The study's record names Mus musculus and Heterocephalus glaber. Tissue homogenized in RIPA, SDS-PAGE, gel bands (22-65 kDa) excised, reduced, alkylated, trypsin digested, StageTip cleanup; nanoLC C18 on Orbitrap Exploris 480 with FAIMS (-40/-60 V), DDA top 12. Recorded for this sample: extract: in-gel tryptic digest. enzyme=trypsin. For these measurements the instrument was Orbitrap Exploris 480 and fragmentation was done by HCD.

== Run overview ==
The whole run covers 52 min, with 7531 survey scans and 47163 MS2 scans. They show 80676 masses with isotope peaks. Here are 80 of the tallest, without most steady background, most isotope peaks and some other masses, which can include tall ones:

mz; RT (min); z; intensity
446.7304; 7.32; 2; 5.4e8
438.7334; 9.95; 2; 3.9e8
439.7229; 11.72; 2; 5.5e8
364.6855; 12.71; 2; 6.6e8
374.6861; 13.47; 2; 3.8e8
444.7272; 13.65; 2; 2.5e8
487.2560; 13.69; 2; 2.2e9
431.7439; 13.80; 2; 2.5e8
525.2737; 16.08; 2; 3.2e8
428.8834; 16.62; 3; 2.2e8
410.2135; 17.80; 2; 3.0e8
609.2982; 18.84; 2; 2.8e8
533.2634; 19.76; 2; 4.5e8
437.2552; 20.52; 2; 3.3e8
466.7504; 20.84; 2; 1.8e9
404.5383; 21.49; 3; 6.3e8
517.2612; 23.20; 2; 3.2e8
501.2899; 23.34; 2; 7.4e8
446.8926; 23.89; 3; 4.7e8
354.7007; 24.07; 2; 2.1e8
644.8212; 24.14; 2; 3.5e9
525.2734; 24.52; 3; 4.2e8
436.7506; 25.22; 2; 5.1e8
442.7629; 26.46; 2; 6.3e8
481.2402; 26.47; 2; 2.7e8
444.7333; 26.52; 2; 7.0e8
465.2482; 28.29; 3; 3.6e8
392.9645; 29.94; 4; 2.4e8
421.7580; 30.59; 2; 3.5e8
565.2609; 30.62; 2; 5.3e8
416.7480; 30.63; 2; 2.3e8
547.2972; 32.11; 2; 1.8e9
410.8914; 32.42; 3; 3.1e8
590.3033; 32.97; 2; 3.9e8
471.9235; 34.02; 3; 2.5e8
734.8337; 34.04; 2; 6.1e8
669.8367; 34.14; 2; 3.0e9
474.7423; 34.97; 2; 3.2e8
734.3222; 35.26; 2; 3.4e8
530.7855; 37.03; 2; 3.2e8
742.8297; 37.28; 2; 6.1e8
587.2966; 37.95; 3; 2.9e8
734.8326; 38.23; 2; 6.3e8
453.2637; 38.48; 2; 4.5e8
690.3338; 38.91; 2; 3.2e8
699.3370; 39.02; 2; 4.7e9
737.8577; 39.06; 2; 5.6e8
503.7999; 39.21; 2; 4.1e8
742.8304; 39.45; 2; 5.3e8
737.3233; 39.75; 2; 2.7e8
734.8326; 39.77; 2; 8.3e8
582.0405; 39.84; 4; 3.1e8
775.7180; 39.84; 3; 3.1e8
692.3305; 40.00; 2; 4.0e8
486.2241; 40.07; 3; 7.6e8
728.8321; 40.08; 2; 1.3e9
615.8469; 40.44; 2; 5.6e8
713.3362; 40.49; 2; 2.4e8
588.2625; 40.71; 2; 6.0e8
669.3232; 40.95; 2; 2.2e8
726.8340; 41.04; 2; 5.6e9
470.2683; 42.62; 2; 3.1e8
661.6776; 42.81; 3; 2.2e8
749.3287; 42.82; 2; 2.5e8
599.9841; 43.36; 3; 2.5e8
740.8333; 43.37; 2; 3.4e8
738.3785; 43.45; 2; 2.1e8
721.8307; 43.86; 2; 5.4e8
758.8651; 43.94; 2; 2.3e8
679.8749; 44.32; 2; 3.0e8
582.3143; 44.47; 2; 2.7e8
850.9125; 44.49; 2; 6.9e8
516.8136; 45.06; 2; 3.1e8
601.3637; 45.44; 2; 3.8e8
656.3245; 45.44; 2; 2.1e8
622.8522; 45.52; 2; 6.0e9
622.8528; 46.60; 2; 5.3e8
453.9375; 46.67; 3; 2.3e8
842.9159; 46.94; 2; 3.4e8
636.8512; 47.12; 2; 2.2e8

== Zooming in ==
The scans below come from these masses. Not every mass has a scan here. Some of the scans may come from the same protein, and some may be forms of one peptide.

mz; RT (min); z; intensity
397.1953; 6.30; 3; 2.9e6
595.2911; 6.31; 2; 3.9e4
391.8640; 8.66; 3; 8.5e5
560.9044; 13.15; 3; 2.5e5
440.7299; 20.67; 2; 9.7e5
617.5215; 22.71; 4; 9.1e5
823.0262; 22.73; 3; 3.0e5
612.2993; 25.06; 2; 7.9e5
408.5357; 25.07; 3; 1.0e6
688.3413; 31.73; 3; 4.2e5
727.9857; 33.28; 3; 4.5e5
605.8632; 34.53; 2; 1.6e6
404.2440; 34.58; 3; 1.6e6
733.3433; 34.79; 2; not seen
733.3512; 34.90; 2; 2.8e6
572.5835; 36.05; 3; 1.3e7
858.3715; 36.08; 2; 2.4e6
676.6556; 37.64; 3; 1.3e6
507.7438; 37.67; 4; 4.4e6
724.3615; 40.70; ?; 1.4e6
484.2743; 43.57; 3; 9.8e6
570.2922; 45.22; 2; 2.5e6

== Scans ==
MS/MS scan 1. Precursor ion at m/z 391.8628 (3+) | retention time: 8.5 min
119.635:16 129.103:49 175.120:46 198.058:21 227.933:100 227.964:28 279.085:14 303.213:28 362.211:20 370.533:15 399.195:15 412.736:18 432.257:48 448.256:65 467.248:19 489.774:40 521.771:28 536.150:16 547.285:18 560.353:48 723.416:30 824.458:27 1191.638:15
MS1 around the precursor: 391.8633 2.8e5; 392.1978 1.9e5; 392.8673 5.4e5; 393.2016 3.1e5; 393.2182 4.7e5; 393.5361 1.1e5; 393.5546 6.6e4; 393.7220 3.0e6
Call: MM[Oxidation]ATYKEKR [85%] or M[Oxidation]MATYKEKR [10%]
Positional isomers that this scan does not fully resolve.
Protein: Succinate dehydrogenase [ubiquinone] iron-sulfur subunit, mitochondrial (Sdhb, G5BZN6, Heterocephalus glaber)
Ion assignments for the first candidate:
- y7^2+, 448.256
- y4, 560.353
- y3, 432.257
- y1, 175.120
- y8-64^2+, 489.774
- y5, 723.416
- y8^2+, 521.771
- y2, 303.213
- y6, 824.458
- y5^2+, 362.211
- y6^2+, 412.736
- precursor-64^3+, 370.533
- b2, 279.085

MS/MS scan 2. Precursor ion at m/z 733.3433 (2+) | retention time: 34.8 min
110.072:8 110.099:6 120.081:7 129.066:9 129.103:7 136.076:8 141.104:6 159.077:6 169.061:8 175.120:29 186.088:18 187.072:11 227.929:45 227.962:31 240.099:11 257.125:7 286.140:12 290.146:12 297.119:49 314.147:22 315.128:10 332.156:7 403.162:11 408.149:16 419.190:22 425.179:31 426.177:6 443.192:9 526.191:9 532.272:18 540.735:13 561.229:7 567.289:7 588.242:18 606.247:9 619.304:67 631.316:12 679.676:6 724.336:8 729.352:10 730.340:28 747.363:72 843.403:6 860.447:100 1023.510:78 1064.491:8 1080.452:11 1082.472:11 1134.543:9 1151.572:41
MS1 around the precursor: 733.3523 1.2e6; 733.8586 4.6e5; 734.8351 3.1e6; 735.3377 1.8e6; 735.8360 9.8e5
Call: EGQQYLQSIEDR [90%]
Protein: Succinate dehydrogenase [ubiquinone] iron-sulfur subunit, mitochondrial (Sdhb, G5BZN6, Heterocephalus glaber)
Ion assignments:
- y7, 860.447
- y8, 1023.510
- y6, 747.363
- y5, 619.304
- b3-18, 297.119
- y9, 1151.572
- b4-18, 425.179
- y1, 175.120
- y6-17, 730.340
- y3, 419.190
- internal GQQ, 314.147
- b5-18, 588.242
- internal GQ, 186.088
- y4, 532.272
- y2, 290.146
- y10-18^2+, 631.316
- b2, 187.072
- y6-18, 729.352
- b3, 315.128
- b5, 606.247
- y9-17, 1134.543
- b4, 443.192
- b2-18, 169.061
- precursor-18^2+, 724.336
- Y immonium, 136.076
- y9-18^2+, 567.289
- internal QQ, 257.125
- a2, 159.077

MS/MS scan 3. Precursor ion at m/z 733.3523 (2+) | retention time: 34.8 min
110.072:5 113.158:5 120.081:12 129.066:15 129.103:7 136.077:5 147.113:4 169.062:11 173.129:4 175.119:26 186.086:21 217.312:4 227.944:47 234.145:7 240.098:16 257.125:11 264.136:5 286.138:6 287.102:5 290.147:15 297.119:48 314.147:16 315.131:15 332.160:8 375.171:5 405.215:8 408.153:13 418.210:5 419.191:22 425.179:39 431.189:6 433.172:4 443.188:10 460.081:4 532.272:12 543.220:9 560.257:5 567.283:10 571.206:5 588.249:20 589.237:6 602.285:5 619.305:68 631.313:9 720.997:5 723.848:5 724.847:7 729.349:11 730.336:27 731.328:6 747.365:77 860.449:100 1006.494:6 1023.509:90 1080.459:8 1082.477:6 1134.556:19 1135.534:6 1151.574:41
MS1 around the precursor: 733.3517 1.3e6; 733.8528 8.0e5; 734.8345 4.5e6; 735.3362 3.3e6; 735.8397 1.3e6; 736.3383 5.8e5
Same precursor as scan 2 and at about the same time. Recurring here: that scan's y2, y3, y4, y5, y6, y7, y8 and y9.
Call: EGQQYLQSIEDR [99%]
Protein: Succinate dehydrogenase [ubiquinone] iron-sulfur subunit, mitochondrial (Sdhb, G5BZN6, Heterocephalus glaber)
Ion assignments:
- y7, 860.449
- y8, 1023.509
- y6, 747.365
- y5, 619.305
- b3-18, 297.119
- y9, 1151.574
- b4-18, 425.179
- y6-17, 730.336
- y1, 175.119
- y3, 419.191
- internal GQ, 186.086
- b5-18, 588.249
- y9-17, 1134.556
- internal GQQ, 314.147
- y2, 290.147
- b3, 315.131
- y4, 532.272
- internal QQ, 257.125
- b2-18, 169.062
- y6-18, 729.349
- b4, 443.188
- y9-18^2+, 567.283
- y10-18^2+, 631.313
- internal QYL, 405.215
- y8-17, 1006.494
- y5-17, 602.285
- Y immonium, 136.077

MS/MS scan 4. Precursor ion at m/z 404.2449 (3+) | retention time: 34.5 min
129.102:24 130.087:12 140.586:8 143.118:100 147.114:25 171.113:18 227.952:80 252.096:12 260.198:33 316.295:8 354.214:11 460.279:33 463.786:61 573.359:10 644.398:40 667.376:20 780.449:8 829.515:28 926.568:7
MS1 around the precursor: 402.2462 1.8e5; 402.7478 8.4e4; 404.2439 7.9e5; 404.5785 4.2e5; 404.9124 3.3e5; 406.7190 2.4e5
Call: GLNPGKAIAEIK [99%]
Protein: Succinate dehydrogenase [ubiquinone] iron-sulfur subunit, mitochondrial (Sdhb, G5BZN6, Heterocephalus glaber)
Ion assignments:
- a2, 143.118
- y9^2+, 463.786
- y6, 644.398
- y4, 460.279
- y2, 260.198
- y8, 829.515
- y1, 147.114
- y1-18, 129.102
- b2, 171.113
- y1-17, 130.087
- internal PGKA, 354.214
- y5, 573.359
- y9, 926.568

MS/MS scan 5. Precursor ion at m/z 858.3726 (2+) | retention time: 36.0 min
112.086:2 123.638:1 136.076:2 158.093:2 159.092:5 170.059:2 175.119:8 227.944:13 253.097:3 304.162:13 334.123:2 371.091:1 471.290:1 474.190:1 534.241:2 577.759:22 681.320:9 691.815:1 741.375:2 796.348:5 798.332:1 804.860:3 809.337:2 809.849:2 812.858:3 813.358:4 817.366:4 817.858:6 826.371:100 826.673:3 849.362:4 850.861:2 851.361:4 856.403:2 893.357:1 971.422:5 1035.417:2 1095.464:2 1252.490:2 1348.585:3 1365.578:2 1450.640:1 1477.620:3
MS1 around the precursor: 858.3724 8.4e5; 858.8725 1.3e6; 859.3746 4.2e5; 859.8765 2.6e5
Call: WM[Oxidation]IDSRDDFTEER [99%]
Protein: Succinate dehydrogenase [ubiquinone] iron-sulfur subunit, mitochondrial (Sdhb, G5BZN6, Heterocephalus glaber)
Ion assignments:
- precursor-64^2+, 826.371
- y9^2+, 577.759
- y2, 304.162
- y5, 681.320
- y1, 175.119
- b8-64, 971.422
- W immonium, 159.092
- y6, 796.348
- precursor-18^2+, 849.362
- b12-64, 1477.620
- b11-64, 1348.585
- b8, 1035.417
- b2, 334.123
- y1-17, 158.093
- R-17 immonium, 112.086
- y7-18, 893.357
- y11^2+, 691.815

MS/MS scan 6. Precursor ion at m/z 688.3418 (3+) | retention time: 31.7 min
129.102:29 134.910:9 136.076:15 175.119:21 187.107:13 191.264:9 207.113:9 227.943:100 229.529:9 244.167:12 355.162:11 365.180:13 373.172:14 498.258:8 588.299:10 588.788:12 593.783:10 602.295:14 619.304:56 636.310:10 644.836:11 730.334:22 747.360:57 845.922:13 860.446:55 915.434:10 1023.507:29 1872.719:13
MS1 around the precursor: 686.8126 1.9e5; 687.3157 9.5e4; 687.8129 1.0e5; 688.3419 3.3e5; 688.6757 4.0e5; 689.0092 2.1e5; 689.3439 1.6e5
Relative to scan 3, the neutral mass is about 597.31 Da heavier. The peaks in common include scan 3's y1, y5, y6, y7 and y8.
Call: KDEPKEGQQYLQSIEDR [90%]
Protein: Succinate dehydrogenase [ubiquinone] iron-sulfur subunit, mitochondrial (Sdhb, G5BZN6, Heterocephalus glaber)
Ion assignments:
- y6, 747.360
- y5, 619.304
- y7, 860.446
- y8, 1023.507
- y6-17, 730.334
- y1, 175.119
- Y immonium, 136.076
- b3, 373.172
- y14^2+, 845.922
- y6-18^2+, 365.180
- b3-18, 355.162

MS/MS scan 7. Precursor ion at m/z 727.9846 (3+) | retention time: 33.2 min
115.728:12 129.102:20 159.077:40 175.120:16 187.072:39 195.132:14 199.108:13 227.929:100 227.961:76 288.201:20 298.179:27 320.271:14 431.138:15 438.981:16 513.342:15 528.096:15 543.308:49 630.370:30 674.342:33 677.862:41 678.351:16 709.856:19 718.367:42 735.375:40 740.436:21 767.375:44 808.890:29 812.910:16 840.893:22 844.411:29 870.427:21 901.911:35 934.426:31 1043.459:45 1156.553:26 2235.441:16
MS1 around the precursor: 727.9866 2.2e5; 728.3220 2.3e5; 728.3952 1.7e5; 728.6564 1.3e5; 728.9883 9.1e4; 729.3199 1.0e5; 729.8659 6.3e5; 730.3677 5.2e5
Call: DAEDAM[Oxidation]DAM[Oxidation]DGAVLDGRELR [99%]
Protein: Serine/arginine-rich splicing factor 2 (Srsf2, Q62093, Mus musculus)
Ion assignments:
- y10^2+, 543.308
- y14^2+, 767.375
- y13-64^2+, 677.862
- y14-64^2+, 735.375
- a2, 159.077
- b2, 187.072
- y12^2+, 674.342
- y5, 630.370
- y15-64^2+, 808.890
- y15^2+, 840.893
- y2, 288.201
- y13^2+, 709.856
- y1, 175.120
- b4, 431.138

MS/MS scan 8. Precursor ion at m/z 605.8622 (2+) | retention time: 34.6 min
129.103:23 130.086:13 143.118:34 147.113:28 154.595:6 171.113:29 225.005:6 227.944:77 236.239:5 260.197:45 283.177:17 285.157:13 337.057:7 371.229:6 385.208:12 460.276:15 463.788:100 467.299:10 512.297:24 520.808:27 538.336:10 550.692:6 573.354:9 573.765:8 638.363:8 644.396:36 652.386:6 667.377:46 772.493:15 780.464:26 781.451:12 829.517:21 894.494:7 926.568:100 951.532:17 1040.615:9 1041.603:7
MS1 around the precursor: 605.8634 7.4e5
The same neutral mass as scan 4, in a different charge state and at about the same time. Shared peaks include that scan's y1, y2, y4, y5, y6, y8, y9 and y9^2+.
Call: GLNPGKAIAEIK [99%]
Protein: Succinate dehydrogenase [ubiquinone] iron-sulfur subunit, mitochondrial (Sdhb, G5BZN6, Heterocephalus glaber)
Ion assignments:
- y9^2+, 463.788
- y9, 926.568
- y2, 260.197
- y6, 644.396
- a2, 143.118
- b2, 171.113
- y1, 147.113
- y10^2+, 520.808
- y10-17^2+, 512.297
- y1-18, 129.103
- y8, 829.517
- b10, 951.532
- internal PGK, 283.177
- y7, 772.493
- y4, 460.276
- y1-17, 130.086
- b3, 285.157
- internal AIAE, 385.208
- internal PGKAI, 467.299
- internal PGKAIA, 538.336
- y10, 1040.615
- y5, 573.354
- b7, 638.363
- y3-18, 371.229

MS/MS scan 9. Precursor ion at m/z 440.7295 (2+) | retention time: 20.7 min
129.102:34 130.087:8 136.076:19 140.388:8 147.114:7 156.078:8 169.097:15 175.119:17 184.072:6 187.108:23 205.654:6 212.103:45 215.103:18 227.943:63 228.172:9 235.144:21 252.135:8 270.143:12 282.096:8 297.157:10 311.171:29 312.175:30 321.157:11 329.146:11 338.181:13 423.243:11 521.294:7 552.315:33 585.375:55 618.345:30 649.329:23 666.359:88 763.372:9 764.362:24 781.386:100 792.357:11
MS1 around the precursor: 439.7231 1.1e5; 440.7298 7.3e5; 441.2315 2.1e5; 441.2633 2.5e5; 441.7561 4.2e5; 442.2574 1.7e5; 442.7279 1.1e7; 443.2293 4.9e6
Call: VDNLTYR [90%]
Protein: Serine/arginine-rich splicing factor 2 (Srsf2, Q62093, Mus musculus)
Ion assignments:
- y6, 781.386
- y5, 666.359
- y4, 552.315
- y6-17, 764.362
- a2, 187.108
- y5-17, 649.329
- Y immonium, 136.076
- b2, 215.103
- y1, 175.119
- y2, 338.181
- y2-17, 321.157
- b3, 329.146
- y6-18, 763.372

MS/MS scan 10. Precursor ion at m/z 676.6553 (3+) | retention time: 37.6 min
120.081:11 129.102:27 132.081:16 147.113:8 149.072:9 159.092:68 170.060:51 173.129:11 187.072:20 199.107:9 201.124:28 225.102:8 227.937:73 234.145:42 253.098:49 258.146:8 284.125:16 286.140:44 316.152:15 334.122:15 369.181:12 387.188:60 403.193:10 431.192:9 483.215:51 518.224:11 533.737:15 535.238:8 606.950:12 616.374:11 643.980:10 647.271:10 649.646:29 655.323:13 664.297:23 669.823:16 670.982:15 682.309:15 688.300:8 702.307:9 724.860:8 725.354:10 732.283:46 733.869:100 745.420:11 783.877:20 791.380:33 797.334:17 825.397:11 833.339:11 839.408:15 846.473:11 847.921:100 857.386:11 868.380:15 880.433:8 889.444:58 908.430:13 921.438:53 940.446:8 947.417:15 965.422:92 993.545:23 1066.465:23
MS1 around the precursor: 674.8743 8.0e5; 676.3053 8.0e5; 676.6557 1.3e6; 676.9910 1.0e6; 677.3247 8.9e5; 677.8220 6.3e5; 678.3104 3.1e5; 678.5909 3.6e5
Compared with scan 5, the neutral mass is about 312.21 Da heavier. Shared peaks include scan 5's b2. Shifted by that mass, divided by the ion's charge: that scan's y2 to 616.374 (y5 here), y5 to 993.545 (y8 here), y9^2+ to 733.869 (y12^2+ here), y11^2+ to 847.921 (y14^2+ here).
Call: WM[Oxidation]IDSRDDFTEERLAK [99%]
Protein: Succinate dehydrogenase [ubiquinone] iron-sulfur subunit, mitochondrial (Sdhb, G5BZN6, Heterocephalus glaber)
Ion assignments:
- y14^2+, 847.921
- y12^2+, 733.869
- W immonium, 159.092
- y15-64^2+, 889.444
- y15^2+, 921.438
- y13^2+, 791.380
- y2-17, 201.124
- y1-18, 129.102
- y8, 993.545
- b2, 334.122
- precursor-17^3+, 670.982
- y14-17^2+, 839.408
- internal IDS, 316.152
- precursor-64^3+, 655.323
- b8^2+, 518.224
- F immonium, 120.081
- y7, 846.473
- y5, 616.374
- y6, 745.420
- y12-17^2+, 725.354
- b6^2+, 403.193
- y1, 147.113
- y12-18^2+, 724.860

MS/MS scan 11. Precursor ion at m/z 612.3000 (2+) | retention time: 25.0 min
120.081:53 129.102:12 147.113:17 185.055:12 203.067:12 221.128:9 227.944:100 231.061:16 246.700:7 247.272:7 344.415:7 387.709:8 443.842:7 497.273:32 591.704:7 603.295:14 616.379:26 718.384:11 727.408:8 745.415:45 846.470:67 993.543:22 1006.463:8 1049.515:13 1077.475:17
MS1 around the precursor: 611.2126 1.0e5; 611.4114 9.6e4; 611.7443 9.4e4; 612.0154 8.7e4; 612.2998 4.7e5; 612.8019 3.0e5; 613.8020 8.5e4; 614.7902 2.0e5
Relative to scan 10, the neutral mass is about 804.36 Da lighter. Recurring here: that scan's y1, y5, y6, y7 and y8.
Call: DDFTEERLAK [99%]
Protein: Succinate dehydrogenase [ubiquinone] iron-sulfur subunit, mitochondrial (Sdhb, G5BZN6, Heterocephalus glaber)
Ion assignments:
- y7, 846.470
- F immonium, 120.081
- y6, 745.415
- y8^2+, 497.273
- y5, 616.379
- y8, 993.543
- b9, 1077.475
- y1, 147.113
- b2, 231.061
- precursor-18^2+, 603.295
- y1-18, 129.102
- a2, 203.067
- y6-18, 727.408

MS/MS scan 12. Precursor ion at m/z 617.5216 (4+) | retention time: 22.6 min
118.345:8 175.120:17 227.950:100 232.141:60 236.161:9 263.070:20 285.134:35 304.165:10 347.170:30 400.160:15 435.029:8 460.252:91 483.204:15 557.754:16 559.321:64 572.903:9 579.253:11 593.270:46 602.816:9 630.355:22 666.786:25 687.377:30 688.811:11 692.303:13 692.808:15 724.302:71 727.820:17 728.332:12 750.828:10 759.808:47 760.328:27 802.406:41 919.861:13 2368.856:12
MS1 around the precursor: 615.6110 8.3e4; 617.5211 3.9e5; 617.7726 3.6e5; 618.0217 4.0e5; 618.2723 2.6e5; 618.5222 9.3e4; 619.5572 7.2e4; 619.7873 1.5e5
Call: FHDKRDAEDAM[Oxidation]DAM[Oxidation]DGAVLDGR [99%]
Protein: Serine/arginine-rich splicing factor 2 (Srsf2, Q62093, Mus musculus)
Ion assignments:
- y4, 460.252
- b12^2+, 724.302
- y5, 559.321
- y2, 232.141
- b13^2+, 759.808
- b10^2+, 593.270
- y8, 802.406
- b2, 285.134
- y3, 347.170
- y7, 687.377
- b11^2+, 666.786
- y6, 630.355
- internal M[Oxidation]D, 263.070
- y1, 175.120
- b9^2+, 557.754
- b12^3+, 483.204
- b3, 400.160

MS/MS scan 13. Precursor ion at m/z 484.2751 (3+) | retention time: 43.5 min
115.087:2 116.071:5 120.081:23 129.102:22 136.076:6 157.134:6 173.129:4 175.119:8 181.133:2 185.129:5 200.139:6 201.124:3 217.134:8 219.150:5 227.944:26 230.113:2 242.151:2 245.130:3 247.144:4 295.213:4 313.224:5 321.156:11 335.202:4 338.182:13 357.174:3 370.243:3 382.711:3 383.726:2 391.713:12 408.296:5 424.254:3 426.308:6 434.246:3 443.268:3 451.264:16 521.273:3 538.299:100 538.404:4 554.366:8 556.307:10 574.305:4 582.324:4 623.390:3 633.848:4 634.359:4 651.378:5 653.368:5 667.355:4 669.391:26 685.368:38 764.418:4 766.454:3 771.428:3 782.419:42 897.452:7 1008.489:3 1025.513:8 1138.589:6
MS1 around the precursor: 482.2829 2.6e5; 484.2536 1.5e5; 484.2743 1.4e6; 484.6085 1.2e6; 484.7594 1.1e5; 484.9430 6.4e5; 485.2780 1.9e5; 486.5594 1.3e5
Call: LAKLQDPFSLYR [99%]
Protein: Succinate dehydrogenase [ubiquinone] iron-sulfur subunit, mitochondrial (Sdhb, G5BZN6, Heterocephalus glaber)
Ion assignments:
- y4, 538.299
- y6, 782.419
- y5, 685.368
- b6, 669.391
- F immonium, 120.081
- y3, 451.264
- y2, 338.182
- y6^2+, 391.713
- y2-17, 321.156
- y1, 175.119
- internal PF-28, 217.134
- b5, 554.366
- y8, 1025.513
- y7, 897.452
- a2, 157.134
- Y immonium, 136.076
- y9, 1138.589
- b4, 426.308
- internal AK, 200.139
- b2, 185.129
- b6-18, 651.378
- b3, 313.224
- b4-18, 408.296
- internal SL-28, 173.129
- b6^2+, 335.202
- b3-18, 295.213
- y6-18, 764.418
- y10^2+, 633.848
- y5-18, 667.355
- y4-17, 521.273
- internal KLQ, 370.243
- internal PF, 245.130
- b7, 766.454
- internal SL, 201.124
- y8-17, 1008.489
- y6-18^2+, 382.711
- y3-17, 434.246
- b7^2+, 383.726
- internal LQ, 242.151

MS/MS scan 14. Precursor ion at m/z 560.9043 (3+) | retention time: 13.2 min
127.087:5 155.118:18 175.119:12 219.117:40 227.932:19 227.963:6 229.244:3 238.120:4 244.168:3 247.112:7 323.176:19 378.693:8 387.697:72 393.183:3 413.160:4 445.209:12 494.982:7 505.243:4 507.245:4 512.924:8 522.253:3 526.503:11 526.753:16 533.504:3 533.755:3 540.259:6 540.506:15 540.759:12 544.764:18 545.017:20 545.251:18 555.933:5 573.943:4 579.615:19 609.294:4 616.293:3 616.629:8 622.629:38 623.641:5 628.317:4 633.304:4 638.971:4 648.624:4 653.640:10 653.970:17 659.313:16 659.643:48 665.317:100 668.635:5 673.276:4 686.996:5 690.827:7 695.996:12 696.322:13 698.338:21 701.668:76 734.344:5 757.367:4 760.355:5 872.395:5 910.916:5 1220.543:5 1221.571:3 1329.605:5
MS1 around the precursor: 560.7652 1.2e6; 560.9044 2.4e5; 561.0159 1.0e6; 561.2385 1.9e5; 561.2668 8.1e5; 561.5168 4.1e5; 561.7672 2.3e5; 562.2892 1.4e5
Call: C[Propionamide]HTIM[Oxidation]NC[Carbamidomethyl]TQTC[Carbamidomethyl]PK [40%] or none of these [60%]
Protein: Succinate dehydrogenase [ubiquinone] iron-sulfur subunit, mitochondrial (Sdhb, G5BZN6, Heterocephalus glaber), if the peptide is right
Ion assignments:
- y6, 734.344
- y5, 633.304
- b5, 673.276
- y4, 505.243
- b3, 413.160
- y2, 244.168

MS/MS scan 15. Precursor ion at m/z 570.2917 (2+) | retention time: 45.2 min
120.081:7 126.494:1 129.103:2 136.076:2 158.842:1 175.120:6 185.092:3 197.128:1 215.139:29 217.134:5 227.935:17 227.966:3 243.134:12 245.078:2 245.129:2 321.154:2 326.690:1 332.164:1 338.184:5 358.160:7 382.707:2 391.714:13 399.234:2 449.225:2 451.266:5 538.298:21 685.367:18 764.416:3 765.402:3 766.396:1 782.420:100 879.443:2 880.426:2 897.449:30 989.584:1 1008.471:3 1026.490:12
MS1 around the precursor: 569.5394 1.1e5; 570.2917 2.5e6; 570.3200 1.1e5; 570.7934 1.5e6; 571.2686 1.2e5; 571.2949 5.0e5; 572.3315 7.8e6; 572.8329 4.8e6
Against scan 13, the neutral mass is about 311.23 Da lighter. Recurring here: that scan's y1, y2, y3, y4, y5, y6, y6^2+ and y7. Moved by the same mass: scan 13's b5 to 243.134 (b2 here), b6 to 358.160 (b3 here).
Call: LQ[Deamidated]DPFSLYR [99%]
Protein: Succinate dehydrogenase [ubiquinone] iron-sulfur subunit, mitochondrial (Sdhb, G5BZN6, Heterocephalus glaber)
Ion assignments:
- y6, 782.420
- y7, 897.449
- a2, 215.139
- y4, 538.298
- y5, 685.367
- y6^2+, 391.714
- b2, 243.134
- y8, 1026.490
- b3, 358.160
- F immonium, 120.081
- y1, 175.120
- internal PF-28, 217.134
- y3, 451.266
- y2, 338.184
- y8-18, 1008.471
- y6-18, 764.416
- y7-18, 879.443
- internal Q[Deamidated]D, 245.078
- y6-18^2+, 382.707
- Y immonium, 136.076
- y2-17, 321.154
- internal PF, 245.129
- y7^2+, 449.225
- y7-17, 880.426
- internal PFS, 332.164

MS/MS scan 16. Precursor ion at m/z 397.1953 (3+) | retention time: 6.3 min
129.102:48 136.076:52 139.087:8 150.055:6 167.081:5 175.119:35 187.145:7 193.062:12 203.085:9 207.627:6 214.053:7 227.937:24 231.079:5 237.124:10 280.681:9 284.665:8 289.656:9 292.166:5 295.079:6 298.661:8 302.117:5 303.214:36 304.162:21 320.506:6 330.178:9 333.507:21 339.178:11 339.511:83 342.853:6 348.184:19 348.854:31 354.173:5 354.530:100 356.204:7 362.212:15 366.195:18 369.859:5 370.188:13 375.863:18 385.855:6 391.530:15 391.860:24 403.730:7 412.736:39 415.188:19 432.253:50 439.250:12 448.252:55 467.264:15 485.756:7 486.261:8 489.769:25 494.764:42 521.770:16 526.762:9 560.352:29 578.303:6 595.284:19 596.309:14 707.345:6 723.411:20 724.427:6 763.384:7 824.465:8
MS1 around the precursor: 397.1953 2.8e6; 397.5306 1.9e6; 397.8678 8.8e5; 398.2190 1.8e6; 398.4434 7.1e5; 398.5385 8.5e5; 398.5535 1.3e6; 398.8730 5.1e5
Against scan 1, the neutral mass is about 16.00 Da heavier. The peaks in common include scan 1's y3, y4, y5, y5^2+, y6, y6^2+, y7^2+ and y8^2+. Shifted by that mass: scan 1's b2 to 295.079.
Call: M[Oxidation]M[Oxidation]ATYKEKR [99%]
Protein: Succinate dehydrogenase [ubiquinone] iron-sulfur subunit, mitochondrial (Sdhb, G5BZN6, Heterocephalus glaber)
Ion assignments:
- y7^2+, 448.252
- Y immonium, 136.076
- y3, 432.253
- y6^2+, 412.736
- y2, 303.214
- y1, 175.119
- y4, 560.352
- y8-64^2+, 489.769
- y5, 723.411
- y8^3+, 348.184
- precursor-64^3+, 375.863
- y8^2+, 521.770
- y5^2+, 362.212
- y7-18^2+, 439.250
- y4^2+, 280.681
- y6, 824.465
- y6-18^2+, 403.730
- b2, 295.079
- y3-18^2+, 207.627
- b2-64, 231.079
- b3-64, 302.117

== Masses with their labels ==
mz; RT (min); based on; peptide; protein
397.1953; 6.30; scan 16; M[Oxidation]M[Oxidation]ATYKEKR; Sdhb
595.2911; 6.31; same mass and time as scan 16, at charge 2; M[Oxidation]M[Oxidation]ATYKEKR; Sdhb
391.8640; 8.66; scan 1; MM[Oxidation]ATYKEKR (site uncertain); Sdhb
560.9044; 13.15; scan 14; C[Propionamide]HTIM[Oxidation]NC[Carbamidomethyl]TQTC[Carbamidomethyl]PK (only a guess); Sdhb, if the peptide is right
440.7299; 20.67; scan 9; VDNLTYR; Srsf2
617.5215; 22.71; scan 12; FHDKRDAEDAM[Oxidation]DAM[Oxidation]DGAVLDGR; Srsf2
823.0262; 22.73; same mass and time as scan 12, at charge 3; FHDKRDAEDAM[Oxidation]DAM[Oxidation]DGAVLDGR; Srsf2
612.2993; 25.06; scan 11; DDFTEERLAK; Sdhb
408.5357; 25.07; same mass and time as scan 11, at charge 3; DDFTEERLAK; Sdhb
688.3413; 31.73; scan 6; KDEPKEGQQYLQSIEDR; Sdhb
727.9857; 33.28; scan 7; DAEDAM[Oxidation]DAM[Oxidation]DGAVLDGRELR; Srsf2
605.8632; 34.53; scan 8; GLNPGKAIAEIK; Sdhb
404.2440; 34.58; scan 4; GLNPGKAIAEIK; Sdhb
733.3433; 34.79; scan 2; EGQQYLQSIEDR; Sdhb
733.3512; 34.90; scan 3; EGQQYLQSIEDR; Sdhb
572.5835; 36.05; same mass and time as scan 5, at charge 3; WM[Oxidation]IDSRDDFTEER; Sdhb
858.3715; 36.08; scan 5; WM[Oxidation]IDSRDDFTEER; Sdhb
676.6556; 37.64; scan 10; WM[Oxidation]IDSRDDFTEERLAK; Sdhb
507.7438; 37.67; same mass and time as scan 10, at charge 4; WM[Oxidation]IDSRDDFTEERLAK; Sdhb
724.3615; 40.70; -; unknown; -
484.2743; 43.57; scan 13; LAKLQDPFSLYR; Sdhb
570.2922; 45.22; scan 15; LQ[Deamidated]DPFSLYR; Sdhb

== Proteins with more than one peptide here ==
- Scans 1, 2, 3, 4, 5, 6, 8, 10, 11, 13, 15 and 16: 9 peptides of Succinate dehydrogenase [ubiquinone] iron-sulfur subunit, mitochondrial (Sdhb, G5BZN6, Heterocephalus glaber). These scans cover residues 158-174, 215-239, 253-264 and 266-274 of its 277 residues. Scan 14 may belong here too.
- Scans 7, 9 and 12: 3 peptides of Serine/arginine-rich splicing factor 2 (Srsf2, Q62093, Mus musculus). These scans cover residues 18-24 and 62-86 of its 221 residues.